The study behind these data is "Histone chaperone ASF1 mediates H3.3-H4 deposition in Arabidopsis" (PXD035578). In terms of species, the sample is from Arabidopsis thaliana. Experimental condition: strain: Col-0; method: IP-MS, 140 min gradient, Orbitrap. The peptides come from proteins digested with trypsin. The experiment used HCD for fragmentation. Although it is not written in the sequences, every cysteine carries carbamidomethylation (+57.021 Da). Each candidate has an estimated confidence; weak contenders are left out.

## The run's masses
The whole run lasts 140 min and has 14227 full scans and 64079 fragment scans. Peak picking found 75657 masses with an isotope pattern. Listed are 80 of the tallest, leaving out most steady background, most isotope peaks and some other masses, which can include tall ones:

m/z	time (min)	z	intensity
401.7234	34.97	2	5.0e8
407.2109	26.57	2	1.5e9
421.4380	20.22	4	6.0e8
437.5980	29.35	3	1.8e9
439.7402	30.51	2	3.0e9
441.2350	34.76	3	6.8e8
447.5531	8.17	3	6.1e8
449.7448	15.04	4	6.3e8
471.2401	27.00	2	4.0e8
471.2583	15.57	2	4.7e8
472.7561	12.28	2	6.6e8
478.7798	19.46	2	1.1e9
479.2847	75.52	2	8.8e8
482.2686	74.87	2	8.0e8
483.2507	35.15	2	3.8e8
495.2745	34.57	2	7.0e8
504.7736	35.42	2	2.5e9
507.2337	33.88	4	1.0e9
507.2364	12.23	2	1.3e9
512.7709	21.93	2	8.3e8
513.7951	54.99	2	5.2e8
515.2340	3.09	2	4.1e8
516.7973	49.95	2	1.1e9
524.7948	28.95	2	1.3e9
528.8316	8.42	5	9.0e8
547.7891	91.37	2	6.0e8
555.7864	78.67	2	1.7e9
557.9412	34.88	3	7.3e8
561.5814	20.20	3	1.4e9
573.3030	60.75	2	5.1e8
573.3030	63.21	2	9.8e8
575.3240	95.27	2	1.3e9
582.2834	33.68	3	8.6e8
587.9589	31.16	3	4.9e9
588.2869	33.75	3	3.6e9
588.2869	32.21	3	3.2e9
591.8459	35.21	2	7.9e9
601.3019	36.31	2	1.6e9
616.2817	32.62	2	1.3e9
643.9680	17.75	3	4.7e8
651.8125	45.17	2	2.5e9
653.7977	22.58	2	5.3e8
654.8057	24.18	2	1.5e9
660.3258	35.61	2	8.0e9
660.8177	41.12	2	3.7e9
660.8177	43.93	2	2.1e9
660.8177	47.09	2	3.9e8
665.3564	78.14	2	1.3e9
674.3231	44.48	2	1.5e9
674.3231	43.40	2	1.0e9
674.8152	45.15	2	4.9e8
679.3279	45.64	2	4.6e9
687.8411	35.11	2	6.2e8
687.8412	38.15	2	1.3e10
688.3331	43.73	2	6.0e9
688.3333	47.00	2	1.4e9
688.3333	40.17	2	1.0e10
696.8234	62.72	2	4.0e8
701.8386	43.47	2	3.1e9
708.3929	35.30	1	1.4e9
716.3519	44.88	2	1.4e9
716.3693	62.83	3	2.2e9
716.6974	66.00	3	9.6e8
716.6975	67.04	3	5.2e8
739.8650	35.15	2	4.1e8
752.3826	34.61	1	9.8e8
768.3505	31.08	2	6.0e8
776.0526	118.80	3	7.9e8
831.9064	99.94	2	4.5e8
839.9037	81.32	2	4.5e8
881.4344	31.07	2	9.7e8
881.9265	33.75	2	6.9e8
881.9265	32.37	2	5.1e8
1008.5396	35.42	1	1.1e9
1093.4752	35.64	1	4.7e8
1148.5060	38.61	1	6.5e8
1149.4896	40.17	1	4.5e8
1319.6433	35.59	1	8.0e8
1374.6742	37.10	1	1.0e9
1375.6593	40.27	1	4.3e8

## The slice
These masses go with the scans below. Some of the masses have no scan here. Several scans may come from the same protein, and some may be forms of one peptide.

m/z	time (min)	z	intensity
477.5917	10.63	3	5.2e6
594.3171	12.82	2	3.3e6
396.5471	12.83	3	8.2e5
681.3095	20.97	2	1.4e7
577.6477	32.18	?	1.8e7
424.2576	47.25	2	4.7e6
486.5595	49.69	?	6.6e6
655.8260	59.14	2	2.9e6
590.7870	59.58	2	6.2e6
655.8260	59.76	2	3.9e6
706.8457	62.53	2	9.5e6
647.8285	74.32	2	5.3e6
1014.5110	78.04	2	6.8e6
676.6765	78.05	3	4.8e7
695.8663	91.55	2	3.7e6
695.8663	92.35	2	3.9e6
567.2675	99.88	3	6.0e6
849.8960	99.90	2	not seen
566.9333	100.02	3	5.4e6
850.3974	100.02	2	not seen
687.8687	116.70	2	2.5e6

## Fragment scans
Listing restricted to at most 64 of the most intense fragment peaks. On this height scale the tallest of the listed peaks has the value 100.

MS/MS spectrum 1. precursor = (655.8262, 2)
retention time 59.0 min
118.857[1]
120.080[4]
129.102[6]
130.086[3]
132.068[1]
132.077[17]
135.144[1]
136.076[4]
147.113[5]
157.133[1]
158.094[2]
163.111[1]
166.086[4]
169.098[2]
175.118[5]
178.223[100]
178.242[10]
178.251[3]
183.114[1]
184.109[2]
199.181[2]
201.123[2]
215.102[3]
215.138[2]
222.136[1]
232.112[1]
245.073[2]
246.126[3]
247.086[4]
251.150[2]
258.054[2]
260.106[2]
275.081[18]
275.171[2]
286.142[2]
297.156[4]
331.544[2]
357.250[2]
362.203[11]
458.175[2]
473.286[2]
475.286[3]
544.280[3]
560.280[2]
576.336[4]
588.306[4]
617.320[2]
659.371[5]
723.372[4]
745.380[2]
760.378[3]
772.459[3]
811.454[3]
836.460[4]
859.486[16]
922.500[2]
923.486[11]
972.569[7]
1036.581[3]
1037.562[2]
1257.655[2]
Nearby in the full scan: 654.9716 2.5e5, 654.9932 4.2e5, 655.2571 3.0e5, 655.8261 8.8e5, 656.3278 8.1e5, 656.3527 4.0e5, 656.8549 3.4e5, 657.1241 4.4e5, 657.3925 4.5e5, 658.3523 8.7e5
Marked peaks:
y1	147.113
y3	275.171
y4	362.203
y5	475.286
y6	576.336
y7	723.372
y8	836.460
y9	923.486
y10	1036.581
b2	275.081
y1-H2O	129.102
y1-NH3	130.086
y2-NH3	201.123
y7-CH4SO	659.371
y8-CH4SO	772.459
y9-CH4SO	859.486
y10-CH4SO	972.569
b2-NH3	258.054
b4-NH3	458.175
a2	247.086
Ranked matches:
1. NCISLM[Oxidation]TISGAK - 99%
Protein: DNA-directed RNA polymerase I subunit 1 (NRPA1, Q9SVY0)

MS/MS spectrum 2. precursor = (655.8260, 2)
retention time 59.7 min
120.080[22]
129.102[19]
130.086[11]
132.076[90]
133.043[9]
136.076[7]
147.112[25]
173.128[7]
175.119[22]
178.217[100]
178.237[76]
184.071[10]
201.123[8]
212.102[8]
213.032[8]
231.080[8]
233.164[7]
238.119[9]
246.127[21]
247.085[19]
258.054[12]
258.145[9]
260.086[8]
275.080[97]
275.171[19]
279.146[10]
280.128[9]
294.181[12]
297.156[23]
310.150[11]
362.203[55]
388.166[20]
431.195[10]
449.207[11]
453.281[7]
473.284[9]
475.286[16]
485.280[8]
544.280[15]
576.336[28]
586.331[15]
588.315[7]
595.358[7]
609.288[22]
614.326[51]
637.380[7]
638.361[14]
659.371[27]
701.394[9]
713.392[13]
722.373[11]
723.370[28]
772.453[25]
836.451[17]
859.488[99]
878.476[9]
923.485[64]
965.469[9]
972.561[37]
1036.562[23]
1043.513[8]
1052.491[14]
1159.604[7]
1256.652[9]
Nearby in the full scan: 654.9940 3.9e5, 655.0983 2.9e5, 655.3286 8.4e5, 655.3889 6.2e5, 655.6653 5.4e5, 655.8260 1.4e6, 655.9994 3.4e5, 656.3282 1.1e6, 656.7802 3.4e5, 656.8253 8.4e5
Same precursor as scan 1. Shared peaks include scan 1's y3, y4, y5, y6, y7, y8, y9 and y10.
Marked peaks:
y1	147.112
y3	275.171
y4	362.203
y5	475.286
y6	576.336
y7	723.370
y8	836.451
y9	923.485
y10	1036.562
b2	275.080
b3	388.166
y1-H2O	129.102
y1-NH3	130.086
y2-NH3	201.123
y3-NH3	258.145
y7-CH4SO	659.371
y8-CH4SO	772.453
y9-CH4SO	859.488
b2-NH3	258.054
a2	247.085
int SLM[Oxidation]T	449.207
immonium C(cam)	133.043
Ranked matches:
1. NCISLM[Oxidation]TISGAK - 99%
Protein: DNA-directed RNA polymerase I subunit 1 (NRPA1, Q9SVY0)
Looks chimeric with: TAHYPHPSEEILDANIR (3+, m/z 654.99): y1 175.119, b3 310.150, y4 473.284, y6 701.394, y11 1256.652

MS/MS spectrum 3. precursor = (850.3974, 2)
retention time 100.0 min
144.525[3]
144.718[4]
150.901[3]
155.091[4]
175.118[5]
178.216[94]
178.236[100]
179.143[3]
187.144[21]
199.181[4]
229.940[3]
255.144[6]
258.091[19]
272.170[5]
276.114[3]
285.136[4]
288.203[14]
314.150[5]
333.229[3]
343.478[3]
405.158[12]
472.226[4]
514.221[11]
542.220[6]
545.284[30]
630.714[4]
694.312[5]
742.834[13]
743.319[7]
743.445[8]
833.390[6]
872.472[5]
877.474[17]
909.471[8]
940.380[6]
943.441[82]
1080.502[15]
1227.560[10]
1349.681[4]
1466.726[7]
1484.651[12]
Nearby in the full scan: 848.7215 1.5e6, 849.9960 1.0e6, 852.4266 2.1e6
Marked peaks:
y1	175.118
y2	272.170
y4	545.284
y7	943.441
y8	1080.502
y9	1227.560
y10^2	694.312
y11	1484.651
y11^2	742.834
b4	472.226
y2-NH3	255.144
a2	187.144
int PCF	405.158
int PCFH	542.220
Ranked matches:
1. TLPCFHPWDWSPR at M+1 - 99%
Protein: DNA-directed RNA polymerase I subunit 1 (NRPA1, Q9SVY0)

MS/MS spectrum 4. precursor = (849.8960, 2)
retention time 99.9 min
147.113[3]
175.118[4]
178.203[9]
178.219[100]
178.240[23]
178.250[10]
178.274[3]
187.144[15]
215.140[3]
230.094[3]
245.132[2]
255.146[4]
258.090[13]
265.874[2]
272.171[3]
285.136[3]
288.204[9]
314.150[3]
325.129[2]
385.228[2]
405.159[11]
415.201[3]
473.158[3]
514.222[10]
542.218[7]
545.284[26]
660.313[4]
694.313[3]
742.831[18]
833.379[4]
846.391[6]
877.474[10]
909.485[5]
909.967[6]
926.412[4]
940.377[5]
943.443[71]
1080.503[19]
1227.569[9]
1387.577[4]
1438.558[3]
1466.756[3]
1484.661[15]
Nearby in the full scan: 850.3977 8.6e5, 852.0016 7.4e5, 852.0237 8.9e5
Marked peaks:
y1	175.118
y2	272.171
y4	545.284
y5	660.313
y6	846.391
y7	943.443
y8	1080.503
y9	1227.569
y10	1387.577
y10^2	694.313
y11	1484.661
y11^2	742.831
b2	215.140
y2-NH3	255.146
y7-NH3	926.412
a2	187.144
int PC-CO	230.094
int PC	258.090
int FH	285.136
int PCF	405.159
int PCFH	542.218
Ranked matches:
1. TLPCFHPWDWSPR - 99%
Protein: DNA-directed RNA polymerase I subunit 1 (NRPA1, Q9SVY0)

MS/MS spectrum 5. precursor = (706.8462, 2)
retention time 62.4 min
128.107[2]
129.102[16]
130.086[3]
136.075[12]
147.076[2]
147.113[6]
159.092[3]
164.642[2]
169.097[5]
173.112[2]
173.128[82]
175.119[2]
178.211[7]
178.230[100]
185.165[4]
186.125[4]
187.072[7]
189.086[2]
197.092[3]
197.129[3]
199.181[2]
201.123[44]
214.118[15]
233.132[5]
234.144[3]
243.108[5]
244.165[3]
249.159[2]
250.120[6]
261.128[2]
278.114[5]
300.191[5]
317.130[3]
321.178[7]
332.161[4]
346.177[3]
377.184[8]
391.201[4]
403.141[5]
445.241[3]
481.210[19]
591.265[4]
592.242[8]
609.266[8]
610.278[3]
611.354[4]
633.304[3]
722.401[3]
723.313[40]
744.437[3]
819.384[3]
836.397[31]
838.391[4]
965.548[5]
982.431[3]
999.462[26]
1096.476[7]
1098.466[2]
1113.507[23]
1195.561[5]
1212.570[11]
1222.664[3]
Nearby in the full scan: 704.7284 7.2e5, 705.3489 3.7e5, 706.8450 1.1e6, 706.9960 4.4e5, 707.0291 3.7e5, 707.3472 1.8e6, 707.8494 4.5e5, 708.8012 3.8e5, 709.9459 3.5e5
Marked peaks:
y1	147.113
y2	234.144
y3	321.178
y4	481.210
y5	609.266
y6	723.313
y7	836.397
y8	999.462
y9	1113.507
y10	1212.570
b2	201.123
b3	300.191
y1-H2O	129.102
y1-NH3	130.086
y5-H2O	591.265
y5-NH3	592.242
y8-NH3	982.431
y9-NH3	1096.476
y10-NH3	1195.561
a2	173.128
int VN-CO	186.125
int VN	214.118
int NQ	243.108
int NY-CO	250.120
int NY	278.114
int VNY	377.184
int NYL	391.201
int NQC	403.141
immonium Y	136.075
Ranked matches:
1. SIVNYLNQCSSK - 99%
Protein: DNA-directed RNA polymerase I subunit 1 (NRPA1, Q9SVY0)

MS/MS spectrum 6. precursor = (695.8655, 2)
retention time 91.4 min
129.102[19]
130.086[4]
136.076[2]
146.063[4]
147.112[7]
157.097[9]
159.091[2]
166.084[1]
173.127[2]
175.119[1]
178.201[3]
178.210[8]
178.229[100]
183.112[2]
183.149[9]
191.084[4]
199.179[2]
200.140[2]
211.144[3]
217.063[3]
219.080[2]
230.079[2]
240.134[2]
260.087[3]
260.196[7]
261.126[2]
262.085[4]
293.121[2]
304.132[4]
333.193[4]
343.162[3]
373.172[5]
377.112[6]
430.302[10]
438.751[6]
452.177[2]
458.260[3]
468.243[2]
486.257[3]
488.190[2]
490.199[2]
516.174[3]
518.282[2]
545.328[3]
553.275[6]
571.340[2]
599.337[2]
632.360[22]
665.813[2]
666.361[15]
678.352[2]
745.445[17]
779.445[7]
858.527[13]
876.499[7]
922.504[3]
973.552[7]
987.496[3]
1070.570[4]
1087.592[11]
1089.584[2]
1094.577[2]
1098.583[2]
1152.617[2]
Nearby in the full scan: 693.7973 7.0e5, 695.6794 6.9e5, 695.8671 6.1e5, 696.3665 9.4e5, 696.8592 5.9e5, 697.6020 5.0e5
Marked peaks:
y1	147.112
y2	260.196
y4	430.302
y5	545.328
y6	632.360
y7	745.445
y8	858.527
y9	973.552
y10	1087.592
b2	157.097
b3	304.132
y1-NH3	130.086
y10-NH3	1070.570
b3-CH4SO	240.134
b5-NH3	516.174
a2	129.102
int SDG	260.087
int NDL	343.162
int LSDG	373.172
int M[Oxidation]ND	377.112
int M[Oxidation]NDL	490.199
Ranked matches:
1. GVM[Oxidation]NDLLSDGLLK - 99%
Protein: DNA-directed RNA polymerase I subunit 1 (NRPA1, Q9SVY0)

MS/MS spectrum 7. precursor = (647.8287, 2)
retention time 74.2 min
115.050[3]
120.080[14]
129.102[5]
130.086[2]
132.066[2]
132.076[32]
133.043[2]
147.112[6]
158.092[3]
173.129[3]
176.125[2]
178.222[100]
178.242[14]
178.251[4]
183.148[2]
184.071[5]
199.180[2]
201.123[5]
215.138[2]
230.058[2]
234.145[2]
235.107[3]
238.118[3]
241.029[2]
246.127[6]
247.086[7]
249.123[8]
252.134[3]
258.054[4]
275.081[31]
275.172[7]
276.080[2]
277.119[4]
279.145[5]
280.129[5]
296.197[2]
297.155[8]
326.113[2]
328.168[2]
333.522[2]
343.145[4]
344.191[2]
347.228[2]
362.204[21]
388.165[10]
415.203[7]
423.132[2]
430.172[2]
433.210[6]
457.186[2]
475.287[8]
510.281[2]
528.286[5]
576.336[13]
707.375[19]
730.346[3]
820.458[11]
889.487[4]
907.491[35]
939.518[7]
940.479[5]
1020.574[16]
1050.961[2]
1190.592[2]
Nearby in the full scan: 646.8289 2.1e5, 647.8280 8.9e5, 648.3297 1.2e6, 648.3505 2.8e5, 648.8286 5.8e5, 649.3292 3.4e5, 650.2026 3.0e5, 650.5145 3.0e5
Compared with scan 2, this peptide measures about 15.99 Da lighter. Recurring here: scan 2's b2, b3, y1, y3, y4, y5 and y6. Shifted by that mass: scan 2's y7 to 707.375, y8 to 820.458, y9 to 907.491, y10 to 1020.574.
Marked peaks:
y1	147.112
y3	275.172
y4	362.204
y5	475.287
y6	576.336
y7	707.375
y8	820.458
y9	907.491
y10	1020.574
b2	275.081
b3	388.165
y1-H2O	129.102
y1-NH3	130.086
y2-NH3	201.123
y4-H2O	344.191
y9-H2O	889.487
b2-NH3	258.054
b4-H2O	457.186
a2	247.086
int TI	215.138
int SLMT	433.210
immonium C(cam)	133.043
Ranked matches:
1. NCISLMTISGAK - 99%
Protein: DNA-directed RNA polymerase I subunit 1 (NRPA1, Q9SVY0)

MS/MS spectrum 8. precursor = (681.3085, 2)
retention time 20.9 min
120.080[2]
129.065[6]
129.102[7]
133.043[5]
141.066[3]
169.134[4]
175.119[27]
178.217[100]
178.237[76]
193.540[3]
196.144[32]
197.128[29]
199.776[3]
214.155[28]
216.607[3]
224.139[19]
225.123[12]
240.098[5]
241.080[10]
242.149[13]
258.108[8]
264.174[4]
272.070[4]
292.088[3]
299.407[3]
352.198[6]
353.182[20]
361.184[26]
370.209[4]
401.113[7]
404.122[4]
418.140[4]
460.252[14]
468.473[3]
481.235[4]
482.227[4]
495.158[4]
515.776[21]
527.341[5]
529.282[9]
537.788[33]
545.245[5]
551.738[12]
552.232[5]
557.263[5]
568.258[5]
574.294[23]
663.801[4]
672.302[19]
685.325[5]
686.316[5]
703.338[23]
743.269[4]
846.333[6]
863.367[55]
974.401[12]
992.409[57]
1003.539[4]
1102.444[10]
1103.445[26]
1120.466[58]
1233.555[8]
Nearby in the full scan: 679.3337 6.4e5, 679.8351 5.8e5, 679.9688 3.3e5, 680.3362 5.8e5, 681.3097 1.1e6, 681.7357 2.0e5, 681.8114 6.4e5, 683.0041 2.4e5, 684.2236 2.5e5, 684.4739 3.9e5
Marked peaks:
y1	175.119
y3	361.184
y4	460.252
y5	574.294
y6	703.338
y7	863.367
y8	992.409
y9	1120.466
y10	1233.555
b2	242.149
b3	370.209
y5-NH3	557.263
y6-H2O	685.325
y6-NH3	686.316
y7-NH3	846.333
y8-H2O	974.401
y9-H2O	1102.444
y9-NH3	1103.445
y9-H2O^2	551.738
y9-NH3^2	552.232
b2-H2O	224.139
b2-NH3	225.123
b3-H2O	352.198
b3-NH3	353.182
b4-H2O	481.235
b4-NH3	482.227
a2	214.155
precursor-H2O^2	672.302
int QE-H2O	240.098
int QE	258.108
int CEN	404.122
int QEC	418.140
immonium C(cam)	133.043
Ranked matches:
1. QLQECENVGER - 99%
Protein: DNA-directed RNA polymerase I subunit 1 (NRPA1, Q9SVY0)

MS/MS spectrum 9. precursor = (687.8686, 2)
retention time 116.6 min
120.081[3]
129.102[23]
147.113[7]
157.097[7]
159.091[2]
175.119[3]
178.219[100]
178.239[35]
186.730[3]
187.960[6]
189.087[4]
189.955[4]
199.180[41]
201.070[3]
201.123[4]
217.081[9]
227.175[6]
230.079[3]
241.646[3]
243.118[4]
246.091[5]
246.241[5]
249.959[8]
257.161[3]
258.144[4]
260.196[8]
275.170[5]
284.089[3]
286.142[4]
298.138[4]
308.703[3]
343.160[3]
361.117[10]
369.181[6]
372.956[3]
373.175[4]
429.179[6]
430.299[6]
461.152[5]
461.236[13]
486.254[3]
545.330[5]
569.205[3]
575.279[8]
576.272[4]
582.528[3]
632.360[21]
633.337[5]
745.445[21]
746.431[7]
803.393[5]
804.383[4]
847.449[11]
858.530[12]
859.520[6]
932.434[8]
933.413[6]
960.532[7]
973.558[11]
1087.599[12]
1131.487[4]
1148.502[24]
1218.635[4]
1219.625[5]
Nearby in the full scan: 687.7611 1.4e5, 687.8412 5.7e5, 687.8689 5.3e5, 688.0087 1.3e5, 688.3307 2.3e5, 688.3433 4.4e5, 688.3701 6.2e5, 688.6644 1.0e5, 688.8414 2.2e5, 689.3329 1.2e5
Relative to scan 6, this peptide measures about 15.99 Da lighter. The peaks in common include that scan's y2, y4, y5, y6, y7, y8, y9 and y10.
Marked peaks:
y1	147.113
y2	260.196
y4	430.299
y5	545.330
y6	632.360
y7	745.445
y8	858.530
y9	973.558
y10	1087.599
y11	1218.635
b2	157.097
a2	129.102
int DGL	286.142
int NDL	343.160
int MND	361.117
Ranked matches:
1. GVMNDLLSDGLLK - 99%
Protein: DNA-directed RNA polymerase I subunit 1 (NRPA1, Q9SVY0)

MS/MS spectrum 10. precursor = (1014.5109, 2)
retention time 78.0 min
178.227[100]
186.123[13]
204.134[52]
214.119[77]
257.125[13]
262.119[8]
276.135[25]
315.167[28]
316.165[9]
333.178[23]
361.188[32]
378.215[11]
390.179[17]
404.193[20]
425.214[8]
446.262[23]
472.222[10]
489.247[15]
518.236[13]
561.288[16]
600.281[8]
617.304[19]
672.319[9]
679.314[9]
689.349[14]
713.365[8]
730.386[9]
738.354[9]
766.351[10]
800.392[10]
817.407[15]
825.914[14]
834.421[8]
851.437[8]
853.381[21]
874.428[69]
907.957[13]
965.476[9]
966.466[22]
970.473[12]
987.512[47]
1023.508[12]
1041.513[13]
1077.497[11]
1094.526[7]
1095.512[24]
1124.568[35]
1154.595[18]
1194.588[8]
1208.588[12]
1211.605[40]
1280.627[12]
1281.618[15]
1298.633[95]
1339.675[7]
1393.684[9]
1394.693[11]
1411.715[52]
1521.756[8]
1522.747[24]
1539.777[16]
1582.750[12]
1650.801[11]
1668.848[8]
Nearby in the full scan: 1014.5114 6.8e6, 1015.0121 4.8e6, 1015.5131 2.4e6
Marked peaks:
y2	204.134
y3	333.178
y4	446.262
y5	561.288
y6	689.349
y8	874.428
y9	987.512
y10	1124.568
y12	1298.633
y13	1411.715
y14	1539.777
y15^2	834.421
y16^2	907.957
b2	214.119
b3	361.188
b4	489.247
b5	617.304
b6	730.386
b9	1041.513
b10	1154.595
b11	1211.605
b12	1339.675
b14	1582.750
y3-H2O	315.167
y6-NH3	672.319
y9-NH3	970.473
y12-H2O	1280.627
y12-NH3	1281.618
y13-NH3	1394.693
y14-H2O	1521.756
y14-NH3	1522.747
y15-NH3	1650.801
y15-NH3^2	825.914
b4-NH3	472.222
b5-NH3	600.281
b6-NH3	713.365
b7-NH3	800.392
b9-H2O	1023.508
b11-NH3	1194.588
a2	186.123
int QQ	257.125
int NF	262.119
int FQ	276.135
int NFQ	390.179
int FQQ	404.193
int ISSH	425.214
int NFQQ	518.236
Ranked matches:
1. VNFQQISSHLGQQDLEGK - 99%
Protein: DNA-directed RNA polymerase I subunit 1 (NRPA1, Q9SVY0)

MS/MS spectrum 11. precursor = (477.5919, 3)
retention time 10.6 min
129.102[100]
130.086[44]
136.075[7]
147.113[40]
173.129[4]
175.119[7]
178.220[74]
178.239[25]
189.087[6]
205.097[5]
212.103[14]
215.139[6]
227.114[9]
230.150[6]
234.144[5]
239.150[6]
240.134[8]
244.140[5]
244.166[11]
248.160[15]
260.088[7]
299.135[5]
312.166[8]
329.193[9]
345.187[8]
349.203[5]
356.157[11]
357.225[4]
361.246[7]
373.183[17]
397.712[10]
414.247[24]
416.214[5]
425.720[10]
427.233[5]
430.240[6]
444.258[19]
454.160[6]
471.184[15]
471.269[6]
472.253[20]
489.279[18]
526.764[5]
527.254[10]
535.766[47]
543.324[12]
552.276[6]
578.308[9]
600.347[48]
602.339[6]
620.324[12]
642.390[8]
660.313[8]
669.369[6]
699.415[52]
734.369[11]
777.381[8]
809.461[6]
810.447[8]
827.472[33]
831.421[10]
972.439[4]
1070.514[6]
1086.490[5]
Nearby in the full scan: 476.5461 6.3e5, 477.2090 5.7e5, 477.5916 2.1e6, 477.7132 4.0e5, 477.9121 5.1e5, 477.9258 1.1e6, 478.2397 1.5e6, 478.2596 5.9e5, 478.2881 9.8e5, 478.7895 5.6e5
Marked peaks:
y1	147.113
y2	248.160
y3	361.246
y6	620.324
y7	734.369
y8	831.421
y8^2	416.214
b2	244.140
b3	373.183
b4	472.253
b5	600.347
b6^2	349.203
b10	1070.514
b10^2	535.766
y1-H2O	129.102
y1-NH3	130.086
y2-H2O	230.150
b2-NH3	227.114
b3-NH3	356.157
b7-NH3^2	397.712
b10-H2O^2	526.764
b10-NH3^2	527.254
a3	345.187
a4	444.258
int SGD	260.088
int PNS	299.135
int KPNS	427.233
int PNSGD	471.184
Ranked matches:
1. SREVKPNSGDLTK - 99%
Protein: DNA-directed RNA polymerase I subunit 1 (NRPA1, Q9SVY0)

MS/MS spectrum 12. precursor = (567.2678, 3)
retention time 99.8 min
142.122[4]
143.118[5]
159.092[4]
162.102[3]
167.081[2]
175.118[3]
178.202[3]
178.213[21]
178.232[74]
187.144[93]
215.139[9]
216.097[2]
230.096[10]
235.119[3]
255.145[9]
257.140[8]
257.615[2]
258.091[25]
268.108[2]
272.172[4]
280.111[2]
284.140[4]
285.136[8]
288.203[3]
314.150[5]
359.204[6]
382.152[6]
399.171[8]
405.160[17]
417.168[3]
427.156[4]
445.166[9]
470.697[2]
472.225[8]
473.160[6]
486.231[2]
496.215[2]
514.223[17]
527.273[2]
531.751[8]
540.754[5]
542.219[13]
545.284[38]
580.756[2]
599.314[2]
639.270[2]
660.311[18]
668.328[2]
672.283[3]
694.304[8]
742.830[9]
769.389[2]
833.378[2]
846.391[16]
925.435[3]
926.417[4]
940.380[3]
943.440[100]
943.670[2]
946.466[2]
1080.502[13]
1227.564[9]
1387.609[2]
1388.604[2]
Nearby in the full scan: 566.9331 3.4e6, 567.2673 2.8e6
Marked peaks:
y1	175.118
y2	272.172
y3	359.204
y4	545.284
y5	660.311
y6	846.391
y7	943.440
y8	1080.502
y8^2	540.754
y9	1227.564
y10	1387.609
y10^2	694.304
y11^2	742.830
b2	215.139
b4	472.225
y2-NH3	255.145
y4-H2O	527.273
y7-H2O	925.435
y7-NH3	926.417
y8-H2O^2	531.751
a2	187.144
int PC-CO	230.096
int HP	235.119
int FH-CO	257.140
int PC	258.091
int PW	284.140
int FH	285.136
int PCF	405.160
int CFH	445.166
int PCFH	542.219
int PCFHP	639.270
int PWDWS	672.283
immonium W	159.092
y10+i	1388.604
Ranked matches:
1. TLPCFHPWDWSPR at M+1 - 99%
Protein: DNA-directed RNA polymerase I subunit 1 (NRPA1, Q9SVY0)

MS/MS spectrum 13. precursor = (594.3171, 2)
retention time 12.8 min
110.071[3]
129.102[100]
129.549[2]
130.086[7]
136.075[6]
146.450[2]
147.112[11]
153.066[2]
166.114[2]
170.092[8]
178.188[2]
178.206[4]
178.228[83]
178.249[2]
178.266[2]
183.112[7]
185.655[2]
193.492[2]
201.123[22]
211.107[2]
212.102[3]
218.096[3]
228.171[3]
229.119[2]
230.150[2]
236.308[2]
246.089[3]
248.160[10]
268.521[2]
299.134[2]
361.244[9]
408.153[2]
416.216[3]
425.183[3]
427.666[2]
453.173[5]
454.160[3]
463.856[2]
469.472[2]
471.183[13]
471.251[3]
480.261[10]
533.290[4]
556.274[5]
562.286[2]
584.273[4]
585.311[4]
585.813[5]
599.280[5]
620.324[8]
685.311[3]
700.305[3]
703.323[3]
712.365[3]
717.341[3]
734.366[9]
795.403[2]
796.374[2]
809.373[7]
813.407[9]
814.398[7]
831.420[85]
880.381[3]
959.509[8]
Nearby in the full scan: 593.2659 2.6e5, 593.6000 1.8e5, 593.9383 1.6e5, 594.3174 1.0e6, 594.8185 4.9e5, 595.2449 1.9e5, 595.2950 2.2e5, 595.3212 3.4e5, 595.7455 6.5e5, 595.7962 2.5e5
Against scan 11, the neutral mass is about 243.13 Da lighter. The peaks in common include that scan's y1, y2, y3, y6, y7, y8 and y8^2. Moved by the same mass: that scan's b4 to 229.119 (b2 here).
Marked peaks:
y1	147.112
y2	248.160
y3	361.244
y5	533.290
y6	620.324
y7	734.366
y8	831.420
y8^2	416.216
y9	959.509
y9^2	480.261
b2	229.119
b7	712.365
y1-H2O	129.102
y1-NH3	130.086
y2-H2O	230.150
y7-NH3	717.341
y8-H2O	813.407
y8-NH3	814.398
y9-H2O^2	471.251
b2-H2O	211.107
b8-H2O	809.373
a2	201.123
precursor-H2O^2	585.311
precursor-NH3^2	585.813
int PN	212.102
int VK	228.171
int PNS	299.134
int PNSGD	471.183
Ranked matches:
1. EVKPNSGDLTK - 99%
Protein: DNA-directed RNA polymerase I subunit 1 (NRPA1, Q9SVY0)

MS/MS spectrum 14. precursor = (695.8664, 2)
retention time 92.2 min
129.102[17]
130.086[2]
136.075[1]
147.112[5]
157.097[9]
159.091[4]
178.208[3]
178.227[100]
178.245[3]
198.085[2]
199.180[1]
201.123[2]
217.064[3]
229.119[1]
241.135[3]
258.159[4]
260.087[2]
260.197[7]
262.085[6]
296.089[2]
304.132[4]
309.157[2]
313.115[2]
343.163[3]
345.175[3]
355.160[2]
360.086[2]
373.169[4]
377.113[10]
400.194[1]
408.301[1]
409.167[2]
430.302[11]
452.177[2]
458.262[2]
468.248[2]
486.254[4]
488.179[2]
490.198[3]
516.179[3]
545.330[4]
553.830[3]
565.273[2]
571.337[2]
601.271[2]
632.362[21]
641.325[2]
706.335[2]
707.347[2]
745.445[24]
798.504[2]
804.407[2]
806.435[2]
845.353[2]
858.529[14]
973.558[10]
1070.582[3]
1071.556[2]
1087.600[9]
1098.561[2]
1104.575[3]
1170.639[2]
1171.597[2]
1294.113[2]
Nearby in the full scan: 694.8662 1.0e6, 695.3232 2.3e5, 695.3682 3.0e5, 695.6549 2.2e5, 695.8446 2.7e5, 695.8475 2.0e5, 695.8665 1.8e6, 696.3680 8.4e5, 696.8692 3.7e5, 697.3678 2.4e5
The same precursor as scan 6. The peaks in common include scan 6's y2, y4, y5, y6, y7, y8, y9 and y10.
Marked peaks:
y1	147.112
y2	260.197
y4	430.302
y5	545.330
y6	632.362
y7	745.445
y8	858.529
y9	973.558
y10	1087.600
b2	157.097
b3	304.132
y1-NH3	130.086
y10-NH3	1070.582
y11-CH4SO	1170.639
b5-NH3	516.179
a2	129.102
int SDG	260.087
int NDL	343.163
int LSDG	373.169
int M[Oxidation]ND	377.113
int M[Oxidation]NDL	490.198
Ranked matches:
1. GVM[Oxidation]NDLLSDGLLK - 99%
Protein: DNA-directed RNA polymerase I subunit 1 (NRPA1, Q9SVY0)

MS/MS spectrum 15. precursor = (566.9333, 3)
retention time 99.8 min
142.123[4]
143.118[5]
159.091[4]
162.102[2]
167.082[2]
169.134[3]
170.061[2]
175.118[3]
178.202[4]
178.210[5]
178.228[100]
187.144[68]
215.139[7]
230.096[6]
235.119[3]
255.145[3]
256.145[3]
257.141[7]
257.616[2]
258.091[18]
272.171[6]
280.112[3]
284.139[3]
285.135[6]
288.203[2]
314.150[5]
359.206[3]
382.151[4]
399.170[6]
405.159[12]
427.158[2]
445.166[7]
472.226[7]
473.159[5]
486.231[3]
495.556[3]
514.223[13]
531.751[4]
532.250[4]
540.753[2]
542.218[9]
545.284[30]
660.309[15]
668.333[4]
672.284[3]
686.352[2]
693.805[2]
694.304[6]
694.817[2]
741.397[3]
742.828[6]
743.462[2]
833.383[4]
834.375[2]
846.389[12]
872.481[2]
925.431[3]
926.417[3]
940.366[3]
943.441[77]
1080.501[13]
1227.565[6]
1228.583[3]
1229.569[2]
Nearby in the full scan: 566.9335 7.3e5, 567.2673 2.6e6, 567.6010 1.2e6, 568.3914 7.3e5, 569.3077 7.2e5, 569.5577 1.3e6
The same neutral mass as scan 4, in a different charge state and at about the same time. The peaks in common include scan 4's y4, y5, y6, y7, y8, y9, y10^2 and y11^2.
Marked peaks:
y1	175.118
y2	272.171
y3	359.206
y4	545.284
y5	660.309
y6	846.389
y7	943.441
y8	1080.501
y8^2	540.753
y9	1227.565
y10^2	694.304
y11^2	742.828
y11^3	495.556
b2	215.139
b4	472.226
y2-NH3	255.145
y7-H2O	925.431
y7-NH3	926.417
y8-H2O^2	531.751
a2	187.144
int PC-CO	230.096
int HP	235.119
int PW-CO	256.145
int FH-CO	257.141
int PC	258.091
int PW	284.139
int FH	285.135
int PCF	405.159
int CFH	445.166
int PCFH	542.218
immonium W	159.091
y8-H2O^2+i	532.250
Ranked matches:
1. TLPCFHPWDWSPR - 99%
Protein: DNA-directed RNA polymerase I subunit 1 (NRPA1, Q9SVY0)

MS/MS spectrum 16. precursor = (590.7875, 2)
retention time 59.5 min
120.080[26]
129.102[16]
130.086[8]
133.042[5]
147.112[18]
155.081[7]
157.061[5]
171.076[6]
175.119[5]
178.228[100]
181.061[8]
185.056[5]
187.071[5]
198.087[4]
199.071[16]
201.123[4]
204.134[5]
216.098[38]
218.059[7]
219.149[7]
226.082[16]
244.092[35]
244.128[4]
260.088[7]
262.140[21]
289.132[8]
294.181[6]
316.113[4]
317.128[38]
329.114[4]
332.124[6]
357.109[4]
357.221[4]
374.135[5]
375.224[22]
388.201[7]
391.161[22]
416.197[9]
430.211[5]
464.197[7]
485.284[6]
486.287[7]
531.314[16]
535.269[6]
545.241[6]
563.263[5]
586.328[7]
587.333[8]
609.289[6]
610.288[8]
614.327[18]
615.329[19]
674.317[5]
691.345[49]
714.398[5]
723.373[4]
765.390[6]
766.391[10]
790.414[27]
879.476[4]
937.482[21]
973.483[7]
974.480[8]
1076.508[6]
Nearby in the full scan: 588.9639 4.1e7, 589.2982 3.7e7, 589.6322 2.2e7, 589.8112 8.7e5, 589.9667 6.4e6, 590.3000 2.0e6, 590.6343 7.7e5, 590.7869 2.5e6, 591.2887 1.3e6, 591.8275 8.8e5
Marked peaks:
y1	147.112
y2	262.140
y3	375.224
y5	531.314
y6	691.345
y7	790.414
y8	937.482
b2	244.092
b3	391.161
y1-H2O	129.102
y1-NH3	130.086
y2-H2O	244.128
y6-NH3	674.317
b2-H2O	226.082
b3-NH3	374.135
a2	216.098
int CG	218.059
int VCG	317.128
int VCGV	416.197
int CGVI	430.211
int FVCG	464.197
immonium F	120.080
immonium C(cam)	133.042
Ranked matches:
1. NEFVCGVIDK - 99%
Protein: DNA-directed RNA polymerase I subunit 1 (NRPA1, Q9SVY0)

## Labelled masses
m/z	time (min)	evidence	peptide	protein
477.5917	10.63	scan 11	SREVKPNSGDLTK	NRPA1
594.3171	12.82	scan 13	EVKPNSGDLTK	NRPA1
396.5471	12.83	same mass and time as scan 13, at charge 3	EVKPNSGDLTK	NRPA1
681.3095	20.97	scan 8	QLQECENVGER	NRPA1
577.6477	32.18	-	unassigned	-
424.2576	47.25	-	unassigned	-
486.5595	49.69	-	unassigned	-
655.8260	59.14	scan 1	NCISLM[Oxidation]TISGAK	NRPA1
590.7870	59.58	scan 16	NEFVCGVIDK	NRPA1
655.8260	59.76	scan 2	NCISLM[Oxidation]TISGAK	NRPA1
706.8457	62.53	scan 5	SIVNYLNQCSSK	NRPA1
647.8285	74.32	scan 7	NCISLMTISGAK	NRPA1
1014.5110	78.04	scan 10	VNFQQISSHLGQQDLEGK	NRPA1
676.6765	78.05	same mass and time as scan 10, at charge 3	VNFQQISSHLGQQDLEGK	NRPA1
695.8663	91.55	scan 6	GVM[Oxidation]NDLLSDGLLK	NRPA1
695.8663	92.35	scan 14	GVM[Oxidation]NDLLSDGLLK	NRPA1
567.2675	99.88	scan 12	TLPCFHPWDWSPR at M+1	NRPA1
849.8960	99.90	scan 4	TLPCFHPWDWSPR	NRPA1
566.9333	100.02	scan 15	TLPCFHPWDWSPR	NRPA1
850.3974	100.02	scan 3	TLPCFHPWDWSPR at M+1	NRPA1
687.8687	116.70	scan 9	GVMNDLLSDGLLK	NRPA1

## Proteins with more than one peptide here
- Scans 1, 2, 3, 4, 5, 6, 7, 8, 9, 10, 11, 12, 13, 14, 15 and 16: 9 peptides of DNA-directed RNA polymerase I subunit 1 (NRPA1, Q9SVY0). These scans cover residues 752-764, 786-795, 856-866, 907-931, 936-947, 951-968 and 978-990 of its 1670 residues.